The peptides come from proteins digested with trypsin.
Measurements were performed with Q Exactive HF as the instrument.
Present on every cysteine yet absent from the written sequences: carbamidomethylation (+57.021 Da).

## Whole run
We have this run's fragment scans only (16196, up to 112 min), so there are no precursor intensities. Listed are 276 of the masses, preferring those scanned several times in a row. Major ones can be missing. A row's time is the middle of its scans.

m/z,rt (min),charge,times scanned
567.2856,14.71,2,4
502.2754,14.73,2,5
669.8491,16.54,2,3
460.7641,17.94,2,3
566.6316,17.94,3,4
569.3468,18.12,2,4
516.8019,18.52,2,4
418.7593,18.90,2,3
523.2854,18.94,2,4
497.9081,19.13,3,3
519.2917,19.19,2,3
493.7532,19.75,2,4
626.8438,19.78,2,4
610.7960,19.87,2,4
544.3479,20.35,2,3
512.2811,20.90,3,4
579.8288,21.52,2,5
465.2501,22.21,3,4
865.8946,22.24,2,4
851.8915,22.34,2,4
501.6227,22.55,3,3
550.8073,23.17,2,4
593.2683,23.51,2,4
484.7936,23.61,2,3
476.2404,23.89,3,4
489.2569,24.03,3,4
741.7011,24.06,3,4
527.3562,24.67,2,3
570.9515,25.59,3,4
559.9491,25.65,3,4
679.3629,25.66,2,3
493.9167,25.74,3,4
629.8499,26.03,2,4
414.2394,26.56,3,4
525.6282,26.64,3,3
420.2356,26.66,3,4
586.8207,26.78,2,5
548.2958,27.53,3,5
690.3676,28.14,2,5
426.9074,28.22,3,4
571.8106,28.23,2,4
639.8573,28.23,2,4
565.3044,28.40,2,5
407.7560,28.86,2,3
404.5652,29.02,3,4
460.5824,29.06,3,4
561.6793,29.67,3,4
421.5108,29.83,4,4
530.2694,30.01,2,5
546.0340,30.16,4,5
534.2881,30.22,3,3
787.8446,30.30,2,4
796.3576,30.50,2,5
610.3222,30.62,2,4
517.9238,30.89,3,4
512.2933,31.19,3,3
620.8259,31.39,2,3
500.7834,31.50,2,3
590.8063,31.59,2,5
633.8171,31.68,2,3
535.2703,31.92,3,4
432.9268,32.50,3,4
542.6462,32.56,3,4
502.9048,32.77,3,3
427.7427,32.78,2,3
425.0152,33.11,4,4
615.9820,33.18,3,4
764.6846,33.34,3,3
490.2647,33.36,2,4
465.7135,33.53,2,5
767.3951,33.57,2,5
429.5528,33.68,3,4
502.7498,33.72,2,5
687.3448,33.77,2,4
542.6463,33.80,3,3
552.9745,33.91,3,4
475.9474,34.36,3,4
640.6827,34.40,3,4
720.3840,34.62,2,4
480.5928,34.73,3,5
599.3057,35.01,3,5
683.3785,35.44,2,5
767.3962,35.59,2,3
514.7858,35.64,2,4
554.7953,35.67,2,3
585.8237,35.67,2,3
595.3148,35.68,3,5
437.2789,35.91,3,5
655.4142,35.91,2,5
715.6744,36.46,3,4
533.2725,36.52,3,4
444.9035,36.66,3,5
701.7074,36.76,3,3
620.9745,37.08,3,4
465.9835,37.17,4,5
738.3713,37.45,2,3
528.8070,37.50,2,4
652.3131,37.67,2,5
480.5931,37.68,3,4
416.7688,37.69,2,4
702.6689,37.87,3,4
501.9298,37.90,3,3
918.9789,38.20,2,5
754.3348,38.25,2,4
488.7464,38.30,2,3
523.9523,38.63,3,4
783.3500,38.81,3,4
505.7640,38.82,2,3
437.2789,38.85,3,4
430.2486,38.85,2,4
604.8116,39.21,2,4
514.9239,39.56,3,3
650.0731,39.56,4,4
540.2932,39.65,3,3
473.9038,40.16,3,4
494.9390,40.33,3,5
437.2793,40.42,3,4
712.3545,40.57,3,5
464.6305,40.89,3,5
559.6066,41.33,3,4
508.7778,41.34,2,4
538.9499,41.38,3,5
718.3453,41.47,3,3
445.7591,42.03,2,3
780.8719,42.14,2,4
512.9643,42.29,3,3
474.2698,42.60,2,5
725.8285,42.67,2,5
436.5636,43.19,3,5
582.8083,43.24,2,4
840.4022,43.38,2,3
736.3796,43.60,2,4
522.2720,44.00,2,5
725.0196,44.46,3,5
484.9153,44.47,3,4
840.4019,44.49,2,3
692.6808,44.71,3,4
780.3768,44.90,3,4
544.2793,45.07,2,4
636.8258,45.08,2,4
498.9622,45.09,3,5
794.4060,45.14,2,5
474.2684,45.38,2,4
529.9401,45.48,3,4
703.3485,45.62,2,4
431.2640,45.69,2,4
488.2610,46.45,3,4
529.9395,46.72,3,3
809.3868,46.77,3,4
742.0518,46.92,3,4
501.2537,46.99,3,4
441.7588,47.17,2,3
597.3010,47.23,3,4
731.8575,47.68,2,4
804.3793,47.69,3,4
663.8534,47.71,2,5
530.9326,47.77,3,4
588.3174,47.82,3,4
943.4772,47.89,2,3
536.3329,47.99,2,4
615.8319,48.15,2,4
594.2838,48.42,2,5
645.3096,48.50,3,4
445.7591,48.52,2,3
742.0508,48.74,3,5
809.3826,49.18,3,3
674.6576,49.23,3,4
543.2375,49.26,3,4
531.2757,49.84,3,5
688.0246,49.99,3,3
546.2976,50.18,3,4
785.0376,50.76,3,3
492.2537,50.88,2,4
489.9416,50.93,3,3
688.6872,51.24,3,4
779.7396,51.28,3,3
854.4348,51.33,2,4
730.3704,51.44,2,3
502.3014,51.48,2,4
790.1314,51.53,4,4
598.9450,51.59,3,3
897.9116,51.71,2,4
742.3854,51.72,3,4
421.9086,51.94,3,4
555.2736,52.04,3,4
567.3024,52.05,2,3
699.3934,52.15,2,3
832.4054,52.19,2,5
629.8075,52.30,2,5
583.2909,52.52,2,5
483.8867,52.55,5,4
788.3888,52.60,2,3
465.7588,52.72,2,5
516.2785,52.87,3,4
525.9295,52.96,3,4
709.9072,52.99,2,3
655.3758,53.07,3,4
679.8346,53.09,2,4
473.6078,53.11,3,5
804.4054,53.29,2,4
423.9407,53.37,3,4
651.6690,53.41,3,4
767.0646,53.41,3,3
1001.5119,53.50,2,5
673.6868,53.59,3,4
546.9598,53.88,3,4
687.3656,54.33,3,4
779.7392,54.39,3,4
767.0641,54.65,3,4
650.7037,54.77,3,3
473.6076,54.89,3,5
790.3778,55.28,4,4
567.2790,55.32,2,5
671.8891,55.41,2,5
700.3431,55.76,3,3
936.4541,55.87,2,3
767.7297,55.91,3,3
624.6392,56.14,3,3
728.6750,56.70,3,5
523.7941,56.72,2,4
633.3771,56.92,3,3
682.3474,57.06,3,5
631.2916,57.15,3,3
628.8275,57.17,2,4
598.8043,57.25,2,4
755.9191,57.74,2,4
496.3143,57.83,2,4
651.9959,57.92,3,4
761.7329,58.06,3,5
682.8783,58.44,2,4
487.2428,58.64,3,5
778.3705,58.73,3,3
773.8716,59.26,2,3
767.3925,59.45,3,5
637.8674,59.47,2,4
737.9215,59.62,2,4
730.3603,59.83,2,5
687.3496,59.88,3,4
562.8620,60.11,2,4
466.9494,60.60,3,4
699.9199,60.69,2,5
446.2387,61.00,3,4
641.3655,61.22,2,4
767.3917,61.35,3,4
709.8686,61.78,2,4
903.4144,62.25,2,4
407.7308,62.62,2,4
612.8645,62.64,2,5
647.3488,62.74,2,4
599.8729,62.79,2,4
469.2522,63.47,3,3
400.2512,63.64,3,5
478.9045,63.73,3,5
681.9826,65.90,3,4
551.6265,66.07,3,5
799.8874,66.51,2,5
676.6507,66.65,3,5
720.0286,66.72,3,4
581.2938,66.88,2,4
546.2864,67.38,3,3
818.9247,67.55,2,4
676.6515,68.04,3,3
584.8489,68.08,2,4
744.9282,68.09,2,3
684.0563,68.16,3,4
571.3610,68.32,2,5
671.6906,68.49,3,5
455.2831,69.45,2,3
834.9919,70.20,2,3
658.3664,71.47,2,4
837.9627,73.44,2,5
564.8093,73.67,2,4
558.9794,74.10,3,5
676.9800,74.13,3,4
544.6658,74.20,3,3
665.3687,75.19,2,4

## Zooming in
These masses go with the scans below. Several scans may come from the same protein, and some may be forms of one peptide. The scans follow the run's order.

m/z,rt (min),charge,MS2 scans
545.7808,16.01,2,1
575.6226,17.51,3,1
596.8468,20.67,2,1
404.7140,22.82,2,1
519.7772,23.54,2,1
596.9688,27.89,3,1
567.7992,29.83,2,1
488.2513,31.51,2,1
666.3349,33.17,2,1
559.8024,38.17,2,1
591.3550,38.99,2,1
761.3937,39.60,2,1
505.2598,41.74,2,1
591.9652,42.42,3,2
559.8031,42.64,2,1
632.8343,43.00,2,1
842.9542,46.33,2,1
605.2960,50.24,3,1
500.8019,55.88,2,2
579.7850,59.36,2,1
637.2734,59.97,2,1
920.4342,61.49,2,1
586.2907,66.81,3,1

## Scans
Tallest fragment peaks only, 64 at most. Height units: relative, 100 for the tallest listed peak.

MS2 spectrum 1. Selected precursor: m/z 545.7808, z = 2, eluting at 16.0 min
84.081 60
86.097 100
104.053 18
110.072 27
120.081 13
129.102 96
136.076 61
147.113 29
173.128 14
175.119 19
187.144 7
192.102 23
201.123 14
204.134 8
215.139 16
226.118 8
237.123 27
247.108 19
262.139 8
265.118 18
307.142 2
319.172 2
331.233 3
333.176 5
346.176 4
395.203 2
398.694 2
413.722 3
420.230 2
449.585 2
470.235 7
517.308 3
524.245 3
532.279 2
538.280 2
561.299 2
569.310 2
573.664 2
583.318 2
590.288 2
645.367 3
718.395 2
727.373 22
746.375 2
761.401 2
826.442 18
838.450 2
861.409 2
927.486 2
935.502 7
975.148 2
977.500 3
Peptide: YTVGSIHEGK (confidence 0.99)
Peak assignments: 86.097 = Imm-L/I, 129.102 = y1-18, 136.076 = Imm-Y, 84.081 = Imm-K-17, 147.113 = y1, 237.123 = a2, 110.072 = Imm-H, 727.373 = y7, 247.108 = b2-18, 265.118 = b2, 826.442 = y8, 173.128 = internal TV-28, 201.123 = internal TV, 204.134 = y2, 470.235 = y4, 333.176 = y3, 346.176 = b3-18, 413.722 = y8^2, 927.486 = y9, 395.203 = internal GSIH, 583.318 = y5

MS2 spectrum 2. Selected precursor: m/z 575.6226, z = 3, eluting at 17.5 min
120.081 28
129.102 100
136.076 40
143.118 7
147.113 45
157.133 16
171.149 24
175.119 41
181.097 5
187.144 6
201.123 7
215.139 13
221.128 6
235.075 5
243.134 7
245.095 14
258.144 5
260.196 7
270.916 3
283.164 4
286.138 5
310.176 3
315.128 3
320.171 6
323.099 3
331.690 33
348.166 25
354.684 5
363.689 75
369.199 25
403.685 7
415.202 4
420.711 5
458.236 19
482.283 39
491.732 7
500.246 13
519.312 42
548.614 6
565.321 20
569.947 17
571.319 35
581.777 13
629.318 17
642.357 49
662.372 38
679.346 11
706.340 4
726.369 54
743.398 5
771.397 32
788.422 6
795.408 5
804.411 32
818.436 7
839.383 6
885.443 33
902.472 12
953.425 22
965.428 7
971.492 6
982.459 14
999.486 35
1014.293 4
Peptide: RVDSLAENNPM(ox)LGHR (confidence 0.99)
Peak assignments: 363.689 = y6^2, 726.369 = y6, 642.357 = b6, 175.119 = y1, 482.283 = y4, 662.372 = y6-64, 571.319 = b5, 999.486 = b9, 331.690 = y6-64^2, 885.443 = b8, 771.397 = b7, 120.081 = b2-17^2, 369.199 = y3, 565.321 = y5-64, 458.236 = b4, 569.947 = precursor-17^3, 629.318 = y5, 245.095 = internal PM(ox), 982.459 = b9-17, 500.246 = b9^2, 201.123 = internal SL, 491.732 = b9-17^2, 971.492 = a9, 420.711 = y7^2, 415.202 = internal PM(ox)LG, 315.128 = internal AEN

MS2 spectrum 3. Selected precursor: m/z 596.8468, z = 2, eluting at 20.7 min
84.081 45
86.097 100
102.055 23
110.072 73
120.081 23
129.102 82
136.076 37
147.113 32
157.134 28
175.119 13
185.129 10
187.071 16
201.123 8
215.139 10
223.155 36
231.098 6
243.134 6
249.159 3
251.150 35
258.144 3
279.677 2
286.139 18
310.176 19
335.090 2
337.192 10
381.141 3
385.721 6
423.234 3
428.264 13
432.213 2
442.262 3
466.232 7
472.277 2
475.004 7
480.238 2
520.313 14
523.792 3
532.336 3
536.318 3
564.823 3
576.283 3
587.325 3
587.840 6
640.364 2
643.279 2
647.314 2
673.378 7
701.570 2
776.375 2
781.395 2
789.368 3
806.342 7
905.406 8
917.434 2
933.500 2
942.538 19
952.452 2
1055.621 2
Peptide: HLSVVHPIYK (confidence 0.90)
Peak assignments: 86.097 = Imm-L/I, 129.102 = y1-18, 110.072 = Imm-H, 84.081 = Imm-K-17, 136.076 = Imm-Y, 223.155 = a2, 251.150 = b2, 147.113 = y1, 310.176 = y2, 942.538 = y8, 520.313 = y4, 337.192 = b6^2, 201.123 = internal LS, 673.378 = b6, 385.721 = b7^2, 587.840 = precursor-18^2, 536.318 = b5, 442.262 = b8^2, 523.792 = b9^2, 423.234 = internal SVVH, 1055.621 = y9

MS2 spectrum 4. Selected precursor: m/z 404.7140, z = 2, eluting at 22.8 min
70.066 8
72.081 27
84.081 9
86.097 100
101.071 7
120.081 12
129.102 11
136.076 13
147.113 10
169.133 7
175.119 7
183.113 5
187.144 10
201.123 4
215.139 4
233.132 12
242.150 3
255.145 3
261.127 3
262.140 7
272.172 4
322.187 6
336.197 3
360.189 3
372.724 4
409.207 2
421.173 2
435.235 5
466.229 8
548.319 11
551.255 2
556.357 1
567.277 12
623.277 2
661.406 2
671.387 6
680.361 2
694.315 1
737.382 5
Peptide: AGLTGFDK (confidence 0.99)
Peak assignments: 86.097 = Imm-L/I, 120.081 = Imm-F, 567.277 = y5, 129.102 = y1-18, 187.144 = internal LT-28, 147.113 = y1, 84.081 = Imm-K-17, 466.229 = y4, 262.140 = y2, 101.071 = a2, 737.382 = y7, 215.139 = internal LT, 360.189 = y7-18^2, 242.150 = b3, 409.207 = y3, 680.361 = y6, 421.173 = internal TGFD

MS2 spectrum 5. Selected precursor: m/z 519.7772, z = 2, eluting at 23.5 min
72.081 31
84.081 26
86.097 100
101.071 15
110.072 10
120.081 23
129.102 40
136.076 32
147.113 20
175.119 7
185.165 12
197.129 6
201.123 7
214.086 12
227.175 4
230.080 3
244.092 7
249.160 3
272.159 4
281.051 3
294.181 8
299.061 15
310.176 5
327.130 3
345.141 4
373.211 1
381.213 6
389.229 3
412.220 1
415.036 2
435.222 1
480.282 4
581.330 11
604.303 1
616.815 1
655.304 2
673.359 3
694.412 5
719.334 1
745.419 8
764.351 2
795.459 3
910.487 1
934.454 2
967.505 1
Peptide: AGDTITVAYK (confidence 0.99)
Peak assignments: 86.097 = Imm-L/I, 129.102 = y1-18, 136.076 = Imm-Y, 72.081 = Imm-V, 84.081 = Imm-K-17, 147.113 = y1, 101.071 = a2, 581.330 = y5, 201.123 = internal TV, 244.092 = b3, 381.213 = y3, 310.176 = y2, 694.412 = y6, 480.282 = y4, 272.159 = internal TVA, 345.141 = b4, 795.459 = y7, 327.130 = b4-18, 389.229 = y7-18^2, 967.505 = y9, 435.222 = internal TVAY, 910.487 = y8

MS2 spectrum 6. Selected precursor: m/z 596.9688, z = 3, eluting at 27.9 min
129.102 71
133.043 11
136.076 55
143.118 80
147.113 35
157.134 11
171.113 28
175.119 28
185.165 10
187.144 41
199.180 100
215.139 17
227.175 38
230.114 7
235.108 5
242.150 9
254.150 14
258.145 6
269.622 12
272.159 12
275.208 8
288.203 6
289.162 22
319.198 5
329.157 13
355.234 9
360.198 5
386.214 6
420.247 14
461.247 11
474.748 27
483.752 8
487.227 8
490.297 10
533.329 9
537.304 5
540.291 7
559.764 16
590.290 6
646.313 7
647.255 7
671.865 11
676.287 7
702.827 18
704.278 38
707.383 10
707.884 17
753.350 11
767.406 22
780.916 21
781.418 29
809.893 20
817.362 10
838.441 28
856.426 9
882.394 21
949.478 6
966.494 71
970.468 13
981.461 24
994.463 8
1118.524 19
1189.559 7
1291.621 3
Peptide: GITINSAHIEYETANR (confidence 0.99)
Peak assignments: 143.118 = a2, 136.076 = Imm-Y, 175.119 = y1, 171.113 = b2, 289.162 = y2, 882.394 = y7, 809.893 = y14^2, 702.827 = y12^2, 254.150 = b3-18, 272.159 = b3, 753.350 = y6, 461.247 = y4, 590.290 = y5, 360.198 = y3
Probably co-isolated: IIQAGGYTTIR (2+, m/z 596.84): 227.175 = b2, 288.203 = y2, 355.234 = b3, 490.297 = y4, 767.406 = y7, 838.441 = y8, 966.494 = y9

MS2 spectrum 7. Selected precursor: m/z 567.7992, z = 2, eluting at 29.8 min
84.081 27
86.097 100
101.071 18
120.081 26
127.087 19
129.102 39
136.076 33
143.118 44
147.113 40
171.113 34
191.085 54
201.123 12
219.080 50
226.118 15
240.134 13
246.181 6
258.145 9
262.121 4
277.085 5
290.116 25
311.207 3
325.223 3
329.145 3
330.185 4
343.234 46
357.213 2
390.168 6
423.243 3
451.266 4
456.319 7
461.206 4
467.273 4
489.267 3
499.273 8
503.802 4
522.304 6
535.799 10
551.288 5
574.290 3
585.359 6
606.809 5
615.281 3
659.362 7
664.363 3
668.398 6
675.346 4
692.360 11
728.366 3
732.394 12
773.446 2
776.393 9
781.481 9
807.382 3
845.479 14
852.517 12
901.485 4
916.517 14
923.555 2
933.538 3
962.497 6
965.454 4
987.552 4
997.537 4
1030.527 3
Peptide: M(ox)AALM(ox)ELPVK (confidence 0.99)
Peak assignments: 86.097 = Imm-L/I, 191.085 = a2, 219.080 = b2, 343.234 = y3, 147.113 = y1, 129.102 = y1-18, 84.081 = Imm-K-17, 290.116 = b3, 226.118 = b3-64, 916.517 = y8, 845.479 = y7, 732.394 = y6, 852.517 = y8-64, 535.799 = precursor-64^2, 781.481 = y7-64, 456.319 = y4, 246.181 = y2, 668.398 = y6-64, 585.359 = y5, 390.168 = internal LM(ox)E, 277.085 = internal M(ox)E, 987.552 = y9, 461.206 = internal ALM(ox)E, 262.121 = a3, 728.366 = b7-64, 615.281 = b6-64, 325.223 = y3-18, 423.243 = y7^2, 923.555 = y9-64

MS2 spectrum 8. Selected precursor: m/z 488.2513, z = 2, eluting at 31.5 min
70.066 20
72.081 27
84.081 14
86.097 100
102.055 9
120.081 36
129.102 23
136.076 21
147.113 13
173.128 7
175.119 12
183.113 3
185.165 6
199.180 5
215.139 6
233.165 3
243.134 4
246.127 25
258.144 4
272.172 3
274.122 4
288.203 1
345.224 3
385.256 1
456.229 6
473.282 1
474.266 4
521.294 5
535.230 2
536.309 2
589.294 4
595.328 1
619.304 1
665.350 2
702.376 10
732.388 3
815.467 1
Peptide: CILDEGIR (confidence 0.99)
Peak assignments: 86.097 = Imm-L/I, 246.127 = a2, 175.119 = y1, 702.376 = y6, 102.055 = Imm-E, 474.266 = y4, 274.122 = b2, 589.294 = y5, 345.224 = y3, 815.467 = y7, 288.203 = y2

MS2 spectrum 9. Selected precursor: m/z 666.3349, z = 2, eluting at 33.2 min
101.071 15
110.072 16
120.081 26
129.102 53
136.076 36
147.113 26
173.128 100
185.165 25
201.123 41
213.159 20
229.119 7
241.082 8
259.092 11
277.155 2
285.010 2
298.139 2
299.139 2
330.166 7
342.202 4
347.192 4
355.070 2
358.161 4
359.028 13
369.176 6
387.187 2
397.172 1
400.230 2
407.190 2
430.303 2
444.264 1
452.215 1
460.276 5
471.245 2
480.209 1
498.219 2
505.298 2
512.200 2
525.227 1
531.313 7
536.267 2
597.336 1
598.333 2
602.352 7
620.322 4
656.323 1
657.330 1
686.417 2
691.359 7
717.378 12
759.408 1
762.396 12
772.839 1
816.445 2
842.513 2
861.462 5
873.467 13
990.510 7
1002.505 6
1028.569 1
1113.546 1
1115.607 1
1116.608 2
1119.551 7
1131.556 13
Peptide: TVEEGVDAALEAK (confidence 0.90)
Peak assignments: 173.128 = a2, 129.102 = y1-18, 201.123 = b2, 147.113 = y1, 873.467 = y9, 1131.556 = y11, 717.378 = y7, 259.092 = internal EE, 241.082 = internal EE-18, 229.119 = internal VE, 531.313 = y5, 602.352 = y6, 330.166 = b3, 1002.505 = y10, 460.276 = y4, 347.192 = y3, 358.161 = internal VEE, 816.445 = y8, 498.219 = b5-18, 1113.546 = y11-18, 657.330 = precursor-18^2
Probably co-isolated: DVSGEGVQQGLLK (2+, m/z 665.35): 430.303 = y4, 686.417 = y6, 842.513 = y8, 1028.569 = y10, 1115.607 = y11

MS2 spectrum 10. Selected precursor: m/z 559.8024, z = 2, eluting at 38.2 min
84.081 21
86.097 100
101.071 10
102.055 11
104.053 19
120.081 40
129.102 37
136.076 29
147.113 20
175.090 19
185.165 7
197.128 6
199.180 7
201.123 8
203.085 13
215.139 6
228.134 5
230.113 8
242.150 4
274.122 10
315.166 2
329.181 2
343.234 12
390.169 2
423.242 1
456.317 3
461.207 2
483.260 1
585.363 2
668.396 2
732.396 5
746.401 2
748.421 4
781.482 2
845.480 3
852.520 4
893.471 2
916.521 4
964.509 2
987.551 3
Against scan 7, the neutral mass is about 15.99 Da lighter. Recurring here: that scan's y3, y4, y5, y6, y7, y7^2, y8 and y9. Shifted by that mass: that scan's b2 to 203.085, b3 to 274.122.
Peptide: MAALM(ox)ELPVK (confidence 0.99)
Peak assignments: 86.097 = Imm-L/I, 129.102 = y1-18, 84.081 = Imm-K-17, 147.113 = y1, 175.090 = a2, 104.053 = Imm-M, 203.085 = b2, 343.234 = y3, 102.055 = Imm-E, 274.122 = b3, 197.128 = internal PV, 732.396 = y6, 916.521 = y8, 852.520 = y8-64, 845.480 = y7, 456.317 = y4, 987.551 = y9, 390.169 = internal LM(ox)E, 781.482 = y7-64, 668.396 = y6-64, 461.207 = internal ALM(ox)E, 585.363 = y5, 423.242 = y7^2

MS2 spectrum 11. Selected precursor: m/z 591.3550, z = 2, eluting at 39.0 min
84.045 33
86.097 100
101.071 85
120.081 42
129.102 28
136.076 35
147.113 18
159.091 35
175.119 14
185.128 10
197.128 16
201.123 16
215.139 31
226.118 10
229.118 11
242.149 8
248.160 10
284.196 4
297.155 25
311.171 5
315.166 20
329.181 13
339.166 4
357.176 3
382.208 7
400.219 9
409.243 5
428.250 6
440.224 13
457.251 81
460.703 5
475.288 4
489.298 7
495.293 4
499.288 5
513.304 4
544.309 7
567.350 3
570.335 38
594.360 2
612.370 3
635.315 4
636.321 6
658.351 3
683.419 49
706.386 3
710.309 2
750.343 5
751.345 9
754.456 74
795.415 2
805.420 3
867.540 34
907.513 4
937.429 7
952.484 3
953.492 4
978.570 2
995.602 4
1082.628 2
Peptide: VSQLALLPQGR (confidence 0.99)
Peak assignments: 86.097 = Imm-L/I, 101.071 = Imm-Q, 457.251 = y4, 754.456 = y7, 683.419 = y6, 570.335 = y5, 867.540 = y8, 84.045 = Imm-Q-17, 297.155 = b3-18, 315.166 = b3, 175.119 = y1, 329.181 = internal SQL, 440.224 = y4-17, 185.128 = internal LA, 226.118 = internal PQ, 400.219 = internal SQLA, 242.149 = internal QL, 428.250 = b4, 311.171 = internal SQL-18, 499.288 = b5, 995.602 = y9, 612.370 = b6, 1082.628 = y10, 978.570 = y9-17, 594.360 = b6-18

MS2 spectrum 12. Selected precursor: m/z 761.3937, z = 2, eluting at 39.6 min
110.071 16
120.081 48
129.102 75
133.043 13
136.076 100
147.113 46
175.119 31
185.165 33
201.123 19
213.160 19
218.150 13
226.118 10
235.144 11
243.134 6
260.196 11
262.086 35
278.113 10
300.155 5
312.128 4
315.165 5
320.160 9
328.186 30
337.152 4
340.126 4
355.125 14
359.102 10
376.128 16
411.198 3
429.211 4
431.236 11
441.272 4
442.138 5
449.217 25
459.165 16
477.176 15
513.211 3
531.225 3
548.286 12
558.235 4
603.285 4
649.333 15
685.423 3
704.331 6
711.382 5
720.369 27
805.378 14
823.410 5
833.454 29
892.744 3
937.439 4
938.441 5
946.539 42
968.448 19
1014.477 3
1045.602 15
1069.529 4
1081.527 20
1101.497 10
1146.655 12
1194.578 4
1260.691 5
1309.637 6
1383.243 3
Peptide: M(ox)NNTVLLATVCAAK (confidence 0.99)
Peak assignments: 129.102 = y1-18, 147.113 = y1, 946.539 = y9, 262.086 = b2, 833.454 = y8, 720.369 = y7, 449.217 = y4, 201.123 = y2-17, 376.128 = b3, 459.165 = b4-18, 649.333 = y6, 477.176 = b4, 1045.602 = y10, 218.150 = y2, 133.043 = Imm-C(cam), 548.286 = y5, 1146.655 = y11, 359.102 = b3-17, 1260.691 = y12, 315.165 = internal NTV, 558.235 = b5-18, 429.211 = internal NNTV, 312.128 = b3-64

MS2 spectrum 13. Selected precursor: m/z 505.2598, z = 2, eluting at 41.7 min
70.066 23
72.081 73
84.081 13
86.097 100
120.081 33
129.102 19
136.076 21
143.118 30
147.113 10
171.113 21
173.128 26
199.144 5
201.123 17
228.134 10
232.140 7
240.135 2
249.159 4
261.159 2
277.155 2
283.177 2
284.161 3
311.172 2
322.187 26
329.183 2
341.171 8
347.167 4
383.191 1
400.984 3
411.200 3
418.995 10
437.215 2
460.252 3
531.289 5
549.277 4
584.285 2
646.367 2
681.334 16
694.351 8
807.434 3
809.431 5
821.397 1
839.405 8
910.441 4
Peptide: VAGTPFDFR (confidence 0.99)
Peak assignments: 72.081 = Imm-V, 120.081 = Imm-F, 143.118 = a2, 322.187 = y2, 70.066 = Imm-P, 171.113 = b2, 681.334 = y5, 228.134 = b3, 341.171 = y5^2, 839.405 = y7, 910.441 = y8, 411.200 = y7-18^2, 329.183 = b4, 311.172 = b4-18, 437.215 = y3, 584.285 = y4, 821.397 = y7-18

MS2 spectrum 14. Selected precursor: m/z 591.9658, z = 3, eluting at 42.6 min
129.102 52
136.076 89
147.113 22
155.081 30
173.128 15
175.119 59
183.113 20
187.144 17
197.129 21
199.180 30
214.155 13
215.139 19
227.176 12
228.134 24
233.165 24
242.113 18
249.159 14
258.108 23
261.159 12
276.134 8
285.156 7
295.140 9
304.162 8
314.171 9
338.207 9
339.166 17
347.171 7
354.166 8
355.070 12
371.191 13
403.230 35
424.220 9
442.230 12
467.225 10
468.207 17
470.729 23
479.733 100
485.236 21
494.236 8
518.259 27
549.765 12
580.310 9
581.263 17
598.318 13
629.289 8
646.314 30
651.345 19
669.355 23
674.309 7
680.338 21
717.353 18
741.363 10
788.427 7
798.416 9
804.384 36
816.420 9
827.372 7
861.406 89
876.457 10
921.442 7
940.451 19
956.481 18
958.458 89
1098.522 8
Peptide: QVQELAFPGSAQDVER (confidence 0.99)
Peak assignments: 479.733 = y9^2, 958.458 = y9, 861.406 = y8, 175.119 = y1, 804.384 = y7, 403.230 = y3, 155.081 = internal PG, 646.314 = y5, 518.259 = y4, 228.134 = b2, 669.355 = b6, 470.729 = y9-18^2, 258.108 = internal QE, 485.236 = b4, 940.451 = y9-18, 651.345 = b6-18, 242.113 = internal PGS, 717.353 = y6, 339.166 = b3-17, 468.207 = b4-17, 371.191 = internal QEL, 598.318 = b5, 442.230 = internal QELA, 467.225 = b4-18, 816.420 = b7, 580.310 = b5-18, 314.171 = internal ELA, 798.416 = b7-18, 629.289 = y5-17, 304.162 = y2, 788.427 = a7

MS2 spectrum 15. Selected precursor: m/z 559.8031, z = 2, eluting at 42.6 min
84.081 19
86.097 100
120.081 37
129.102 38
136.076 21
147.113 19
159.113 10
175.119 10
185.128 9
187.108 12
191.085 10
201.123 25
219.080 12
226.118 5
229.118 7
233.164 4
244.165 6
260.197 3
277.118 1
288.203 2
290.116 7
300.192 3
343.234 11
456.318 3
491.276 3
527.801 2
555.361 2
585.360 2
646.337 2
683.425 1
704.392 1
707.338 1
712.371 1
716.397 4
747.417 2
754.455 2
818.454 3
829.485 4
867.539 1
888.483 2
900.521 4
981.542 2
Same precursor as scan 10, but 4 min later. A modification may sit on another residue here, which would move the fragments between the two sites. Recurring here: scan 10's y1, y3, y4 and y5.
Peptide: M(ox)AALMELPVK (confidence 0.99)
Peak assignments: 86.097 = Imm-L/I, 129.102 = y1-18, 84.081 = Imm-K-17, 147.113 = y1, 219.080 = b2, 343.234 = y3, 191.085 = a2, 185.128 = internal AL, 290.116 = b3, 226.118 = b3-64, 716.397 = y6, 829.485 = y7, 900.521 = y8, 456.318 = y4, 527.801 = precursor-64^2, 585.360 = y5, 712.371 = b7-64

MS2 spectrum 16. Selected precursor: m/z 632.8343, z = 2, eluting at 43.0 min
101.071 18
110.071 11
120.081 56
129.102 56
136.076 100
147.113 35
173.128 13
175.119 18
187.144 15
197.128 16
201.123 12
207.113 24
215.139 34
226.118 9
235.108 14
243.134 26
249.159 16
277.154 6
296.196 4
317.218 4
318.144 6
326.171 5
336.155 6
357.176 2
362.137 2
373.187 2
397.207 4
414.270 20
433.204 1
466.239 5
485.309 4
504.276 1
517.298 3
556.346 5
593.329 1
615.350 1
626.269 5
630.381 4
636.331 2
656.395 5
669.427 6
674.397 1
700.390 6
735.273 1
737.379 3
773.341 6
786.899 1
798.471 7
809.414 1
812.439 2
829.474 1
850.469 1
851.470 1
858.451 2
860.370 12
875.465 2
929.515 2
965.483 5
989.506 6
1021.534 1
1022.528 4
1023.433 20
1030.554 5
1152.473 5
Peptide: AYTMELAAPGIK (confidence 0.99)
Peak assignments: 136.076 = Imm-Y, 129.102 = y1-18, 147.113 = y1, 207.113 = a2, 414.270 = y4, 235.108 = b2, 226.118 = internal APG, 798.471 = y8, 318.144 = b3-18, 336.155 = b3, 669.427 = y7, 556.346 = y6, 1030.554 = y10, 485.309 = y5, 317.218 = y3, 362.137 = internal TME, 929.515 = y9

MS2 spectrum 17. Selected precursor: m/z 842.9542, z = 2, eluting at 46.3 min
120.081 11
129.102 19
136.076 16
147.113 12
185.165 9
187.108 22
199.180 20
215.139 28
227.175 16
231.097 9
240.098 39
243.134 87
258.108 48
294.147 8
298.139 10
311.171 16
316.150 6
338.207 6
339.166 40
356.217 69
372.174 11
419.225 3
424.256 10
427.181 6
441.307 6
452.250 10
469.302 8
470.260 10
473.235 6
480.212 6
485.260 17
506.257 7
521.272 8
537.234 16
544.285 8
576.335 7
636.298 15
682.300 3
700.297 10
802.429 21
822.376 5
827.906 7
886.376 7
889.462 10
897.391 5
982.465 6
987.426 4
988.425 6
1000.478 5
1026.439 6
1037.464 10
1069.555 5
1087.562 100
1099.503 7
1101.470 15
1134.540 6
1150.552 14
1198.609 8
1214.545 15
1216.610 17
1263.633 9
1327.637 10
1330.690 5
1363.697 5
Peptide: LELLEPTSPESTIQK (confidence 0.99)
Peak assignments: 1087.562 = y10, 243.134 = b2, 356.217 = b3, 215.139 = a2, 802.429 = y7, 199.180 = internal LL-28, 129.102 = y1-18, 485.260 = internal ELLE, 1216.610 = y11, 227.175 = internal LL, 147.113 = y1, 889.462 = y8, 544.285 = y10^2, 469.302 = b4, 576.335 = y5, 441.307 = a4, 338.207 = b3-18, 1069.555 = y10-18
Probably co-isolated: EQVIINTWYGGEM(ox)K (2+, m/z 842.41): 258.108 = b2, 294.147 = y2, 470.260 = b4, 480.212 = y4, 537.234 = y5, 700.297 = y6, 886.376 = y7, 987.426 = y8, 1101.470 = y9, 1214.545 = y10, 1327.637 = y11

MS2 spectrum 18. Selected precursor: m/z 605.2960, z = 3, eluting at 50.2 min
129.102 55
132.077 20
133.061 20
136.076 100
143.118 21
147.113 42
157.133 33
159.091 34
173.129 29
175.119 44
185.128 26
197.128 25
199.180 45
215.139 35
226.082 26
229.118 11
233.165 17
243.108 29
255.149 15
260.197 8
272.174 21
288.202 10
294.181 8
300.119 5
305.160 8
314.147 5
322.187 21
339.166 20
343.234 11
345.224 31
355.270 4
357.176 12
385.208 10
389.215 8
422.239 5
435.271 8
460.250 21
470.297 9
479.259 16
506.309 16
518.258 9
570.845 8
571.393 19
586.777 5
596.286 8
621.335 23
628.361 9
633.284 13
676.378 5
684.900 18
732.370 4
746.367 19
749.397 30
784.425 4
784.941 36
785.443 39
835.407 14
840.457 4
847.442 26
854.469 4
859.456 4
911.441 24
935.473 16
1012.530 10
Peptide: LAAEIM(ox)DAFNNQGGAFK selected as M+1 (confidence 0.85)
Peak assignments: 129.102 = y1-18, 147.113 = y1, 157.133 = a2, 185.128 = b2, 479.259 = y5, 835.407 = y8, 385.208 = b4, 294.181 = y2, 422.239 = y4

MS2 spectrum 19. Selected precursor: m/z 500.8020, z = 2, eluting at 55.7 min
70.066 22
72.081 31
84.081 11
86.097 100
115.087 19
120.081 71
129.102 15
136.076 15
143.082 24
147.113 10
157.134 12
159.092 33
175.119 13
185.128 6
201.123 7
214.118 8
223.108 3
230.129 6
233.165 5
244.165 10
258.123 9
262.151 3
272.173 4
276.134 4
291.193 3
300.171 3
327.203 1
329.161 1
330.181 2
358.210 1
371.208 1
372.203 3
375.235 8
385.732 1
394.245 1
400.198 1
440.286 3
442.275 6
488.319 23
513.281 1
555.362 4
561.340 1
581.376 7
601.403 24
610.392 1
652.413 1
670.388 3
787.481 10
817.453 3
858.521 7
Peptide: AAAWILLSR (confidence 0.99)
Peak assignments: 86.097 = Imm-L/I, 159.092 = Imm-W, 601.403 = y5, 143.082 = b2, 488.319 = y4, 115.087 = a2, 175.119 = y1, 787.481 = y6, 258.123 = internal AW, 375.235 = y3, 214.118 = b3, 858.521 = y7, 201.123 = internal LS, 230.129 = internal AW-28, 272.173 = internal WI-28, 262.151 = y2, 300.171 = internal WI, 372.203 = a4, 329.161 = internal AAW, 358.210 = y3-17, 371.208 = internal AWI, 394.245 = y6^2, 400.198 = b4, 385.732 = y6-17^2, 513.281 = b5

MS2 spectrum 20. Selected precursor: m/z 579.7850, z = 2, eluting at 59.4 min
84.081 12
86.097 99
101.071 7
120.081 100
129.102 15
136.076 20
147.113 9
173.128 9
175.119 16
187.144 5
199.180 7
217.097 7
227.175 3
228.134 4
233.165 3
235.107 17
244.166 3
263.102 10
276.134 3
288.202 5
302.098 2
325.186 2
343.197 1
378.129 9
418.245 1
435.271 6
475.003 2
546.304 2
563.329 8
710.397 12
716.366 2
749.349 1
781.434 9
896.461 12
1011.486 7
Peptide: FDDAFQFIR (confidence 0.99)
Peak assignments: 120.081 = Imm-F, 86.097 = Imm-L/I, 235.107 = a2, 175.119 = y1, 896.461 = y7, 710.397 = y5, 263.102 = b2, 781.434 = y6, 378.129 = b3, 563.329 = y4, 1011.486 = y8, 101.071 = Imm-Q, 435.271 = y3, 288.202 = y2, 276.134 = internal FQ, 302.098 = internal DDA, 546.304 = y4-17, 418.245 = y3-17

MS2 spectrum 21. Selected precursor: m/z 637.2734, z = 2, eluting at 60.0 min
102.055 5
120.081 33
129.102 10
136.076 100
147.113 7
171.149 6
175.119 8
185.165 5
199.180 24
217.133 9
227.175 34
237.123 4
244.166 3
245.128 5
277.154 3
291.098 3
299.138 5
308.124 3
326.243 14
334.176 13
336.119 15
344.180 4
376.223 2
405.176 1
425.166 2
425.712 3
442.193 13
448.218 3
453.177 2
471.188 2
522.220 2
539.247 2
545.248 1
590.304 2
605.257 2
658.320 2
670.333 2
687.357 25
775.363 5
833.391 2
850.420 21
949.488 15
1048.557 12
Peptide: GDYYPTENPFA (confidence 0.80)
Peak assignments: 136.076 = Imm-Y, 120.081 = Imm-F, 336.119 = b3, 442.193 = internal PTEN, 334.176 = y3, 217.133 = internal PF-28, 102.055 = Imm-E, 245.128 = internal PF, 775.363 = y7, 237.123 = y2, 448.218 = y4, 308.124 = a3, 539.247 = internal PTENP
Probably co-isolated: LLVVYPWTQR (2+, m/z 637.87): 175.119 = y1, 227.175 = b2, 326.243 = b3, 590.304 = y4, 687.357 = y5, 850.420 = y6, 949.488 = y7, 1048.557 = y8

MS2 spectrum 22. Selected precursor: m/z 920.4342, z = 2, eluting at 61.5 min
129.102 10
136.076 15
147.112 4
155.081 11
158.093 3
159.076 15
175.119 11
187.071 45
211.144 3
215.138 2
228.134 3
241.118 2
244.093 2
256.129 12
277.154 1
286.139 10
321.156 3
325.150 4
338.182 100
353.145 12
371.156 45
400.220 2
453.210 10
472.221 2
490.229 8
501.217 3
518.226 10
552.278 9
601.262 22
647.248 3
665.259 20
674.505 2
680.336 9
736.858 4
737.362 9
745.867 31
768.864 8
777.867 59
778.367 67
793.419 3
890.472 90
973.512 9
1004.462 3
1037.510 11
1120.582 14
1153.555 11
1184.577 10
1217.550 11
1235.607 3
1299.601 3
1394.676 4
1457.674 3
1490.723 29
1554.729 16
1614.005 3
Peptide: DAVPGTDFM(ox)PLQVDYR (confidence 0.99)
Peak assignments: 338.182 = y2, 890.472 = y7, 778.367 = y13^2 M+1, 777.867 = y13^2, 371.156 = internal PGTD, 187.071 = b2, 745.867 = y13-64^2, 1490.723 = y13-64, 665.259 = internal PGTDFM(ox), 1554.729 = y13, 136.076 = Imm-Y, 159.076 = a2, 1120.582 = y9-64, 256.129 = internal PGT, 175.119 = y1, 155.081 = internal PG, 1037.510 = y8, 518.226 = internal PGTDF, 1184.577 = y9, 453.210 = y3, 286.139 = b3, 973.512 = y8-64, 552.278 = y4, 680.336 = y5, 768.864 = y13-18^2, 1235.607 = y10-64, 228.134 = internal QV, 158.093 = y1-17, 1457.674 = y12, 321.156 = y2-17, 211.144 = internal PL, 1299.601 = y10, 793.419 = y6

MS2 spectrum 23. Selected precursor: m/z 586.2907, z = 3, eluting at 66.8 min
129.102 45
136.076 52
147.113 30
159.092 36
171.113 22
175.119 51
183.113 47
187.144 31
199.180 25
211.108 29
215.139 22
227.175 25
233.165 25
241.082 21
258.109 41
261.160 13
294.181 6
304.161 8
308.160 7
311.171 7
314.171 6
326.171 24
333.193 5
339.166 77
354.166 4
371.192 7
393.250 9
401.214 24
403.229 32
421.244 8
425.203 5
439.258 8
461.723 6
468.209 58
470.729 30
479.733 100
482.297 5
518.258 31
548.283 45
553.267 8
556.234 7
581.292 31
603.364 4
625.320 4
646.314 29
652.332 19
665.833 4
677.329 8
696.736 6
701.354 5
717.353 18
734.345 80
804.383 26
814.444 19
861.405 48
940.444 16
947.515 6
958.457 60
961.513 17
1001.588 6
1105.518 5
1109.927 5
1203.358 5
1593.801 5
Relative to scan 14, this peptide measures about 17.03 Da lighter. Recurring here: scan 14's y3, y4, y5, y6, y7, y8, y9 and y9^2. Moved by the same mass: that scan's b2 to 211.108, b4 to 468.209, b5 to 581.292, b6 to 652.332.
Peptide: (pyro)-QVQELAFPGSAQDVER (confidence 0.99)
Peak assignments: 479.733 = y9^2, 339.166 = b3, 958.457 = y9, 468.209 = b4, 175.119 = y1, 861.405 = y8, 183.113 = a2, 258.109 = internal QE, 403.229 = y3, 518.258 = y4, 581.292 = b5, 470.729 = y9-18^2, 211.108 = b2, 646.314 = y5, 804.383 = y7, 652.332 = b6, 717.353 = y6, 940.444 = y9-18, 304.161 = y2, 553.267 = y10^2, 556.234 = internal PGSAQD, 371.192 = internal QEL, 311.171 = a3, 314.171 = internal ELA, 1105.518 = y10

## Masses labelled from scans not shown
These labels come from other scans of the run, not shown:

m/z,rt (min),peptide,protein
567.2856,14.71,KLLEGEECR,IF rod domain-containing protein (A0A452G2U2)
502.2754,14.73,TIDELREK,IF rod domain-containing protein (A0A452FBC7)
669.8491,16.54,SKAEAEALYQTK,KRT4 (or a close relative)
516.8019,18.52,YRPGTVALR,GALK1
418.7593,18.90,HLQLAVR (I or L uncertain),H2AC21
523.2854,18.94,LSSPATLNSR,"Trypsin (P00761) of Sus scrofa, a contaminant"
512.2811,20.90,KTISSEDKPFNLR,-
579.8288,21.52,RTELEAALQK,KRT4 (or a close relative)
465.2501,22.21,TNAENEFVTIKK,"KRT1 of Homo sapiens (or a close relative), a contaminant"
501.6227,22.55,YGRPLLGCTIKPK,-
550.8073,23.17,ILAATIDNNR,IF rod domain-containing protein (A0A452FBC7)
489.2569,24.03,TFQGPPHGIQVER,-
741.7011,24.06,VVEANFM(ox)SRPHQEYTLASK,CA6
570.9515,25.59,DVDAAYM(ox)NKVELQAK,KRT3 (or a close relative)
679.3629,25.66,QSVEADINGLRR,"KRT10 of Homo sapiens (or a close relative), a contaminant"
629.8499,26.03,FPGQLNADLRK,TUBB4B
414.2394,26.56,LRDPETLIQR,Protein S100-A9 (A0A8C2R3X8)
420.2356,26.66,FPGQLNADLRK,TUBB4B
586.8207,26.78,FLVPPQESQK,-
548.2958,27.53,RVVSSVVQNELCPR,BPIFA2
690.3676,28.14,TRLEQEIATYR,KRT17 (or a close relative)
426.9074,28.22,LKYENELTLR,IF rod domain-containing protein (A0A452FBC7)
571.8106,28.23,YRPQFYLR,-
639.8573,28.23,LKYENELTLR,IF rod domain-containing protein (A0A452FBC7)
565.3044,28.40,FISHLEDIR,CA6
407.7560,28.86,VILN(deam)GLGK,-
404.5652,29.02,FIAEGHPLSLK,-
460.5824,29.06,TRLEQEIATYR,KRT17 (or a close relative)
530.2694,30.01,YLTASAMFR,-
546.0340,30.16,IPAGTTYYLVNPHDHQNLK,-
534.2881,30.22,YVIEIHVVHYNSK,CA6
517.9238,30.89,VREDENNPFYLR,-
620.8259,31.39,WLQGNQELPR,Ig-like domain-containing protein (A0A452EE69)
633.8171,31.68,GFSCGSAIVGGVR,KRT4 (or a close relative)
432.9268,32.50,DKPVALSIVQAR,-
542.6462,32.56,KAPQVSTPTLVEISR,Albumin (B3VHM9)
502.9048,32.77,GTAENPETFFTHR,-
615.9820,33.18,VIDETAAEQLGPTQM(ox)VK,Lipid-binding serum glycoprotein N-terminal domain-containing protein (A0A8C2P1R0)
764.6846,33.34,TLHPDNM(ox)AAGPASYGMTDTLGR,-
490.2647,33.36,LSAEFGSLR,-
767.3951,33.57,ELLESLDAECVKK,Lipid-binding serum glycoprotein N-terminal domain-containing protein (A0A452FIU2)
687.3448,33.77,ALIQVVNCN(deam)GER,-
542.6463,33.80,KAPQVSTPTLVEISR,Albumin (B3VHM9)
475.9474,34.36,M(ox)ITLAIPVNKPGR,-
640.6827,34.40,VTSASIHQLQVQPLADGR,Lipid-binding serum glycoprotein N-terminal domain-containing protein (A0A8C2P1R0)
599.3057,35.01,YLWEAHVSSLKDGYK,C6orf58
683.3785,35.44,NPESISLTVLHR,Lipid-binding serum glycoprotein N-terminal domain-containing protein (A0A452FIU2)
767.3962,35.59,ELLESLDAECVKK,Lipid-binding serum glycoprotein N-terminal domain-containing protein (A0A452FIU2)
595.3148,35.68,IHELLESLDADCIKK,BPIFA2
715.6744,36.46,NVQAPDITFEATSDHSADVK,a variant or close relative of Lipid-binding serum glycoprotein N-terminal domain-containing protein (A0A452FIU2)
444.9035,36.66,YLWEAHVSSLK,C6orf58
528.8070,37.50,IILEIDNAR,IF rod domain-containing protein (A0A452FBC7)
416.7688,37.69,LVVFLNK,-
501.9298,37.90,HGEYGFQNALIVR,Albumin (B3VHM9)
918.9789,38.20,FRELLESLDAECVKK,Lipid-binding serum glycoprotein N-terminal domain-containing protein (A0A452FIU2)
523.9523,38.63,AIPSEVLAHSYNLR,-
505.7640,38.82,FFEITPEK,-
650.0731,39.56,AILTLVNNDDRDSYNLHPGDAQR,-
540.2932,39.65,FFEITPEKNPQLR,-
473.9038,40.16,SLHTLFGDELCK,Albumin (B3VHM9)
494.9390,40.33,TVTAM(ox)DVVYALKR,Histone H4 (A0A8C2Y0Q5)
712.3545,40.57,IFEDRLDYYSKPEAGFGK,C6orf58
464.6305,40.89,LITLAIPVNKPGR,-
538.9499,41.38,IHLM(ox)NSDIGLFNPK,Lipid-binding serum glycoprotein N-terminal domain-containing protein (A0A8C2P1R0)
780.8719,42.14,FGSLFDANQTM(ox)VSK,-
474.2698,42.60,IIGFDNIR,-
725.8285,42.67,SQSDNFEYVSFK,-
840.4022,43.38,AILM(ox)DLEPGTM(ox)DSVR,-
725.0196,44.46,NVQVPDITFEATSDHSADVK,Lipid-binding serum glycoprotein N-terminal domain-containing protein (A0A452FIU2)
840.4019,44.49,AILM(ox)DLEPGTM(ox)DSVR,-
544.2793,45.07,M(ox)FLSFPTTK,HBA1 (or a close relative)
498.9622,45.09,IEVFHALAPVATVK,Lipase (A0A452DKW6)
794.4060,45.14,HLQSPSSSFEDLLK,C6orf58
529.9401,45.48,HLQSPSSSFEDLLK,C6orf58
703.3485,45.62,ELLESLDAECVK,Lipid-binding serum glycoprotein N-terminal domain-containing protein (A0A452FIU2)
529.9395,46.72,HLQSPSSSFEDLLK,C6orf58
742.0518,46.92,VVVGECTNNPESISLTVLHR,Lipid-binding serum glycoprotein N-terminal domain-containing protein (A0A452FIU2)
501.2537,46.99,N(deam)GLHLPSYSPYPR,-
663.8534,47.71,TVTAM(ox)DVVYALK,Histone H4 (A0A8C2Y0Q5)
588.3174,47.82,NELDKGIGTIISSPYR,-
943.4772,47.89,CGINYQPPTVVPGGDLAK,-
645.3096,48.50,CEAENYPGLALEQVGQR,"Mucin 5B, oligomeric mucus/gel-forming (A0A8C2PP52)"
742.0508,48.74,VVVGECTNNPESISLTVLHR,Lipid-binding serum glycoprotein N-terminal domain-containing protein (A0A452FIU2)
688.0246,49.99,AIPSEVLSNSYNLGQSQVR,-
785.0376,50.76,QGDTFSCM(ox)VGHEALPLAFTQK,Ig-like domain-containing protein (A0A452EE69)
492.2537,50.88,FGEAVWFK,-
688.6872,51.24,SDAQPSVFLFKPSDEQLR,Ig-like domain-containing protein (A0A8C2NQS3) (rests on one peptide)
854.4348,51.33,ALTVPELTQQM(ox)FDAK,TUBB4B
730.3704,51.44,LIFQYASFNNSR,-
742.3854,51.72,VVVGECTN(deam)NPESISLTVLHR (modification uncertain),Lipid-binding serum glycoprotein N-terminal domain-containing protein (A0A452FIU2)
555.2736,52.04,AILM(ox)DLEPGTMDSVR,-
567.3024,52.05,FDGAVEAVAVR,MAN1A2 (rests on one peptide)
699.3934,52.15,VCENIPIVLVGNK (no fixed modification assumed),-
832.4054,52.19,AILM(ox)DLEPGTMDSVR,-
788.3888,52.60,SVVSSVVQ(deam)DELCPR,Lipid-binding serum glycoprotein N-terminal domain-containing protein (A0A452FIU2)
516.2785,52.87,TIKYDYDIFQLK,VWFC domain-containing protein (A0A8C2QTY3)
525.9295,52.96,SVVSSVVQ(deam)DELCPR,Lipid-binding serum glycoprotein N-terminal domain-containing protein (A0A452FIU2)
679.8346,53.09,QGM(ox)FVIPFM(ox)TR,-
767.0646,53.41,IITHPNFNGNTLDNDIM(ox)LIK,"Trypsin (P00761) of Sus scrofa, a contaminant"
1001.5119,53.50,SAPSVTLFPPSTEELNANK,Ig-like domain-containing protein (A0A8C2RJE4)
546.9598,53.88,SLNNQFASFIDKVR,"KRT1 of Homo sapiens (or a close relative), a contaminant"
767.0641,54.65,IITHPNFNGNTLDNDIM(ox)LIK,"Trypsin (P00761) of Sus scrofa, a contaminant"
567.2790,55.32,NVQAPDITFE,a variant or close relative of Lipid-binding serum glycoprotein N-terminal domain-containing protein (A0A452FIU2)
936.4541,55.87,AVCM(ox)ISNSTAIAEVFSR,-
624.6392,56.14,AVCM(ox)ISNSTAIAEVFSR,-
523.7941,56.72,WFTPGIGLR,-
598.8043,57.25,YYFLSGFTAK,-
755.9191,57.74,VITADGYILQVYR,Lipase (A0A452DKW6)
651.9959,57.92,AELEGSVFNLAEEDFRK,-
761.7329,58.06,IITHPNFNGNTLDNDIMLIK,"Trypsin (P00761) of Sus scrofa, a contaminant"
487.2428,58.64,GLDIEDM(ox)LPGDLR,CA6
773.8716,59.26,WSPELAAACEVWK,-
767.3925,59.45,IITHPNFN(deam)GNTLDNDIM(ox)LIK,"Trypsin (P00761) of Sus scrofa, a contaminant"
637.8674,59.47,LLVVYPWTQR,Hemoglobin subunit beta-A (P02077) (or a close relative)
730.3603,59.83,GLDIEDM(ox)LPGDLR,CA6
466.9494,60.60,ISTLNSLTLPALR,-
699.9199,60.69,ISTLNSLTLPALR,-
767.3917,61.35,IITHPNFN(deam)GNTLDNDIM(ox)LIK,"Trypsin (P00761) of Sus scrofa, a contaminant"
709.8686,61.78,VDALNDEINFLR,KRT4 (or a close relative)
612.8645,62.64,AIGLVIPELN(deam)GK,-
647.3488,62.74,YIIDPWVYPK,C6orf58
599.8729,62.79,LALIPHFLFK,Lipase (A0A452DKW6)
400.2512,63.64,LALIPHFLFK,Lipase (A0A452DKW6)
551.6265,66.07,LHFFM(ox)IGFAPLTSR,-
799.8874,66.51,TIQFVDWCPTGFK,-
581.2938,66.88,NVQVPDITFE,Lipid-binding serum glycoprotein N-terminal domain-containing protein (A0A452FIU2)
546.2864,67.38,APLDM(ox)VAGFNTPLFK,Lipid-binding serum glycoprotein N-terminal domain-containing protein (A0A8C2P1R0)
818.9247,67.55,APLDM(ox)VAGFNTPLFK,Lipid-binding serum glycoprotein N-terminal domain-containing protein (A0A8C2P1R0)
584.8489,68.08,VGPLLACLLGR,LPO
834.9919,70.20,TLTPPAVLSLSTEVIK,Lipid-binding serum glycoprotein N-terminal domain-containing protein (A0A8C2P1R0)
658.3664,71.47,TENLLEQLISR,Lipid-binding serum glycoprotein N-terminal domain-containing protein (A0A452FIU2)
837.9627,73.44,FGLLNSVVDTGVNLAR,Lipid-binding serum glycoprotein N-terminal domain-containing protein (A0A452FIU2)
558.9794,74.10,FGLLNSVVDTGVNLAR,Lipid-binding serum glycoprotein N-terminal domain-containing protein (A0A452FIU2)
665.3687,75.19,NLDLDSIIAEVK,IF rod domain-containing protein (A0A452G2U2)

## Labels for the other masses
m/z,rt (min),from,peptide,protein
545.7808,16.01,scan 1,YTVGSIHEGK,-
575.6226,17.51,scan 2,RVDSLAENNPM(ox)LGHR,-
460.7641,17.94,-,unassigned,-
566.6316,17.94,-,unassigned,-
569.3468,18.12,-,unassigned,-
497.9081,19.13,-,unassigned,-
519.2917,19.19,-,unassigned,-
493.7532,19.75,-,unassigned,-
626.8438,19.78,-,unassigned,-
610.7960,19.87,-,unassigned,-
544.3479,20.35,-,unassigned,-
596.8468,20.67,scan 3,HLSVVHPIYK,-
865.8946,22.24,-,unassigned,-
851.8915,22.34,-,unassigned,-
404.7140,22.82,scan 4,AGLTGFDK,-
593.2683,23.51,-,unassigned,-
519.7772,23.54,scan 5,AGDTITVAYK,-
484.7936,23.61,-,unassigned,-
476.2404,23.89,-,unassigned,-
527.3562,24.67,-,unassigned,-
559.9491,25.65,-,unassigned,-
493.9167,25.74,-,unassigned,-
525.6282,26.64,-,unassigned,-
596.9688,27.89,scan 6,GITINSAHIEYETANR,-
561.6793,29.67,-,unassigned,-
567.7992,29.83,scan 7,M(ox)AALM(ox)ELPVK,-
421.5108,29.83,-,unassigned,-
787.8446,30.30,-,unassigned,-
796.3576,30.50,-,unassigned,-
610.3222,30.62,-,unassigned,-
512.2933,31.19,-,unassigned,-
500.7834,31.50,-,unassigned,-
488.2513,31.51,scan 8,CILDEGIR,-
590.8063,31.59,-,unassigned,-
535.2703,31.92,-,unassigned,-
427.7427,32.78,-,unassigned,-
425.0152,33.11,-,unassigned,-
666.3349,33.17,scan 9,TVEEGVDAALEAK,-
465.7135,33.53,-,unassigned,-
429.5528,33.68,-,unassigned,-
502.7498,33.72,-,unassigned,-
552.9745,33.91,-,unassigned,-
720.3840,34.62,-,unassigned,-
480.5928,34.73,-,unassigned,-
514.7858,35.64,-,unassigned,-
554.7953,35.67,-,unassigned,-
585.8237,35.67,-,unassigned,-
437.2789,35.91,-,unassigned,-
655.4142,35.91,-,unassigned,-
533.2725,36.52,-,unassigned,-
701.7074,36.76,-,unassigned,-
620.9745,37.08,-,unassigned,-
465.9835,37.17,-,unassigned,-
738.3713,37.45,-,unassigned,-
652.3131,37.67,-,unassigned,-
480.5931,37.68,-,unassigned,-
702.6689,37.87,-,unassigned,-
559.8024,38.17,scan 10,MAALM(ox)ELPVK,-
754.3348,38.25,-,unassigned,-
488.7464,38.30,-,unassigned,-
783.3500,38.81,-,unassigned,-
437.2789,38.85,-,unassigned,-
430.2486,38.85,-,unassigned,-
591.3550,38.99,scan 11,VSQLALLPQGR,-
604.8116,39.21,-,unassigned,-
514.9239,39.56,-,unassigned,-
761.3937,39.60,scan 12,M(ox)NNTVLLATVCAAK,-
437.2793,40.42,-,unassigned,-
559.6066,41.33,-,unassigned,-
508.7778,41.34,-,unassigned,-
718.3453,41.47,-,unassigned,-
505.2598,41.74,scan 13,VAGTPFDFR,-
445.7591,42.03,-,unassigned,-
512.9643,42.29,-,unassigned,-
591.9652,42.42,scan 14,QVQELAFPGSAQDVER,-
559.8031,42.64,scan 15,M(ox)AALMELPVK,-
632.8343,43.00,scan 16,AYTMELAAPGIK,-
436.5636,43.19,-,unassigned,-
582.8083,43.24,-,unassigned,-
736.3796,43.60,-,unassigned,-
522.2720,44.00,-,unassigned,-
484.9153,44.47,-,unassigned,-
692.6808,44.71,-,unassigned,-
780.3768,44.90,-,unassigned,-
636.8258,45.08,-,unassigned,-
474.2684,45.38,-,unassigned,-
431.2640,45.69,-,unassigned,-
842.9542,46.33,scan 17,LELLEPTSPESTIQK,-
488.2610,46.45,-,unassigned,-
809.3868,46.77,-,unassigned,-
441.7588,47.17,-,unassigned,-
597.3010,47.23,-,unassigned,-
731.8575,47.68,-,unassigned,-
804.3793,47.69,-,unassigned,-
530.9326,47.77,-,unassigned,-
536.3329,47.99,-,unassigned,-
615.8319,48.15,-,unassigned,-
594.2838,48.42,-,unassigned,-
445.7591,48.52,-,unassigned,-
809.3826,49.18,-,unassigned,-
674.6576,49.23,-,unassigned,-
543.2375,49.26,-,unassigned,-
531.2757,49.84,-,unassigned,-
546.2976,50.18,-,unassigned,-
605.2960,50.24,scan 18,LAAEIM(ox)DAFNNQGGAFK selected as M+1,-
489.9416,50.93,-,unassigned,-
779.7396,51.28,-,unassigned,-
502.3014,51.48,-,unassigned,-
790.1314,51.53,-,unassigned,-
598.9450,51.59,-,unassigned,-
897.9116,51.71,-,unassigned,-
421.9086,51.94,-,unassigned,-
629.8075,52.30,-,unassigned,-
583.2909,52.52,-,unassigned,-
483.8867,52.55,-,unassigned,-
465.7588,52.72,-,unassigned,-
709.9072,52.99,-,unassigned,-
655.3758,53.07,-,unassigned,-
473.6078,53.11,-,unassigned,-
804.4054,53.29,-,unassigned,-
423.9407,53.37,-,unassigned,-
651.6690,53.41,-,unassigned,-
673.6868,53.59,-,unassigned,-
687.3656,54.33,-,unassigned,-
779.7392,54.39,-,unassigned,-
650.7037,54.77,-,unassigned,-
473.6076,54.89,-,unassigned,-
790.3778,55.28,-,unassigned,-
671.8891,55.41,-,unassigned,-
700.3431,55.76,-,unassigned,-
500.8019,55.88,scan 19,AAAWILLSR,-
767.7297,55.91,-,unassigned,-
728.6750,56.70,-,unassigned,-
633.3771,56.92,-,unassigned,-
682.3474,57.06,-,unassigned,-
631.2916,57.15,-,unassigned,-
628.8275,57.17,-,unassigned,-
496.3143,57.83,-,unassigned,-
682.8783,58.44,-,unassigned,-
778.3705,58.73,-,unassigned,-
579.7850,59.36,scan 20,FDDAFQFIR,-
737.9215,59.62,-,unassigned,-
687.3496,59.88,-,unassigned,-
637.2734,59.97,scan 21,GDYYPTENPFA (uncertain),-
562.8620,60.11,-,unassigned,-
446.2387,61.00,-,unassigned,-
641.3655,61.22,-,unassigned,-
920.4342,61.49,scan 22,DAVPGTDFM(ox)PLQVDYR,-
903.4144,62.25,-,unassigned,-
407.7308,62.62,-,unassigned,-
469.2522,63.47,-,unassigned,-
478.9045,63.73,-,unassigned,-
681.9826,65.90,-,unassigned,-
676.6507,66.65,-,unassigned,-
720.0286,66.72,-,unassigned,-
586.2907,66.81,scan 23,(pyro)-QVQELAFPGSAQDVER,-
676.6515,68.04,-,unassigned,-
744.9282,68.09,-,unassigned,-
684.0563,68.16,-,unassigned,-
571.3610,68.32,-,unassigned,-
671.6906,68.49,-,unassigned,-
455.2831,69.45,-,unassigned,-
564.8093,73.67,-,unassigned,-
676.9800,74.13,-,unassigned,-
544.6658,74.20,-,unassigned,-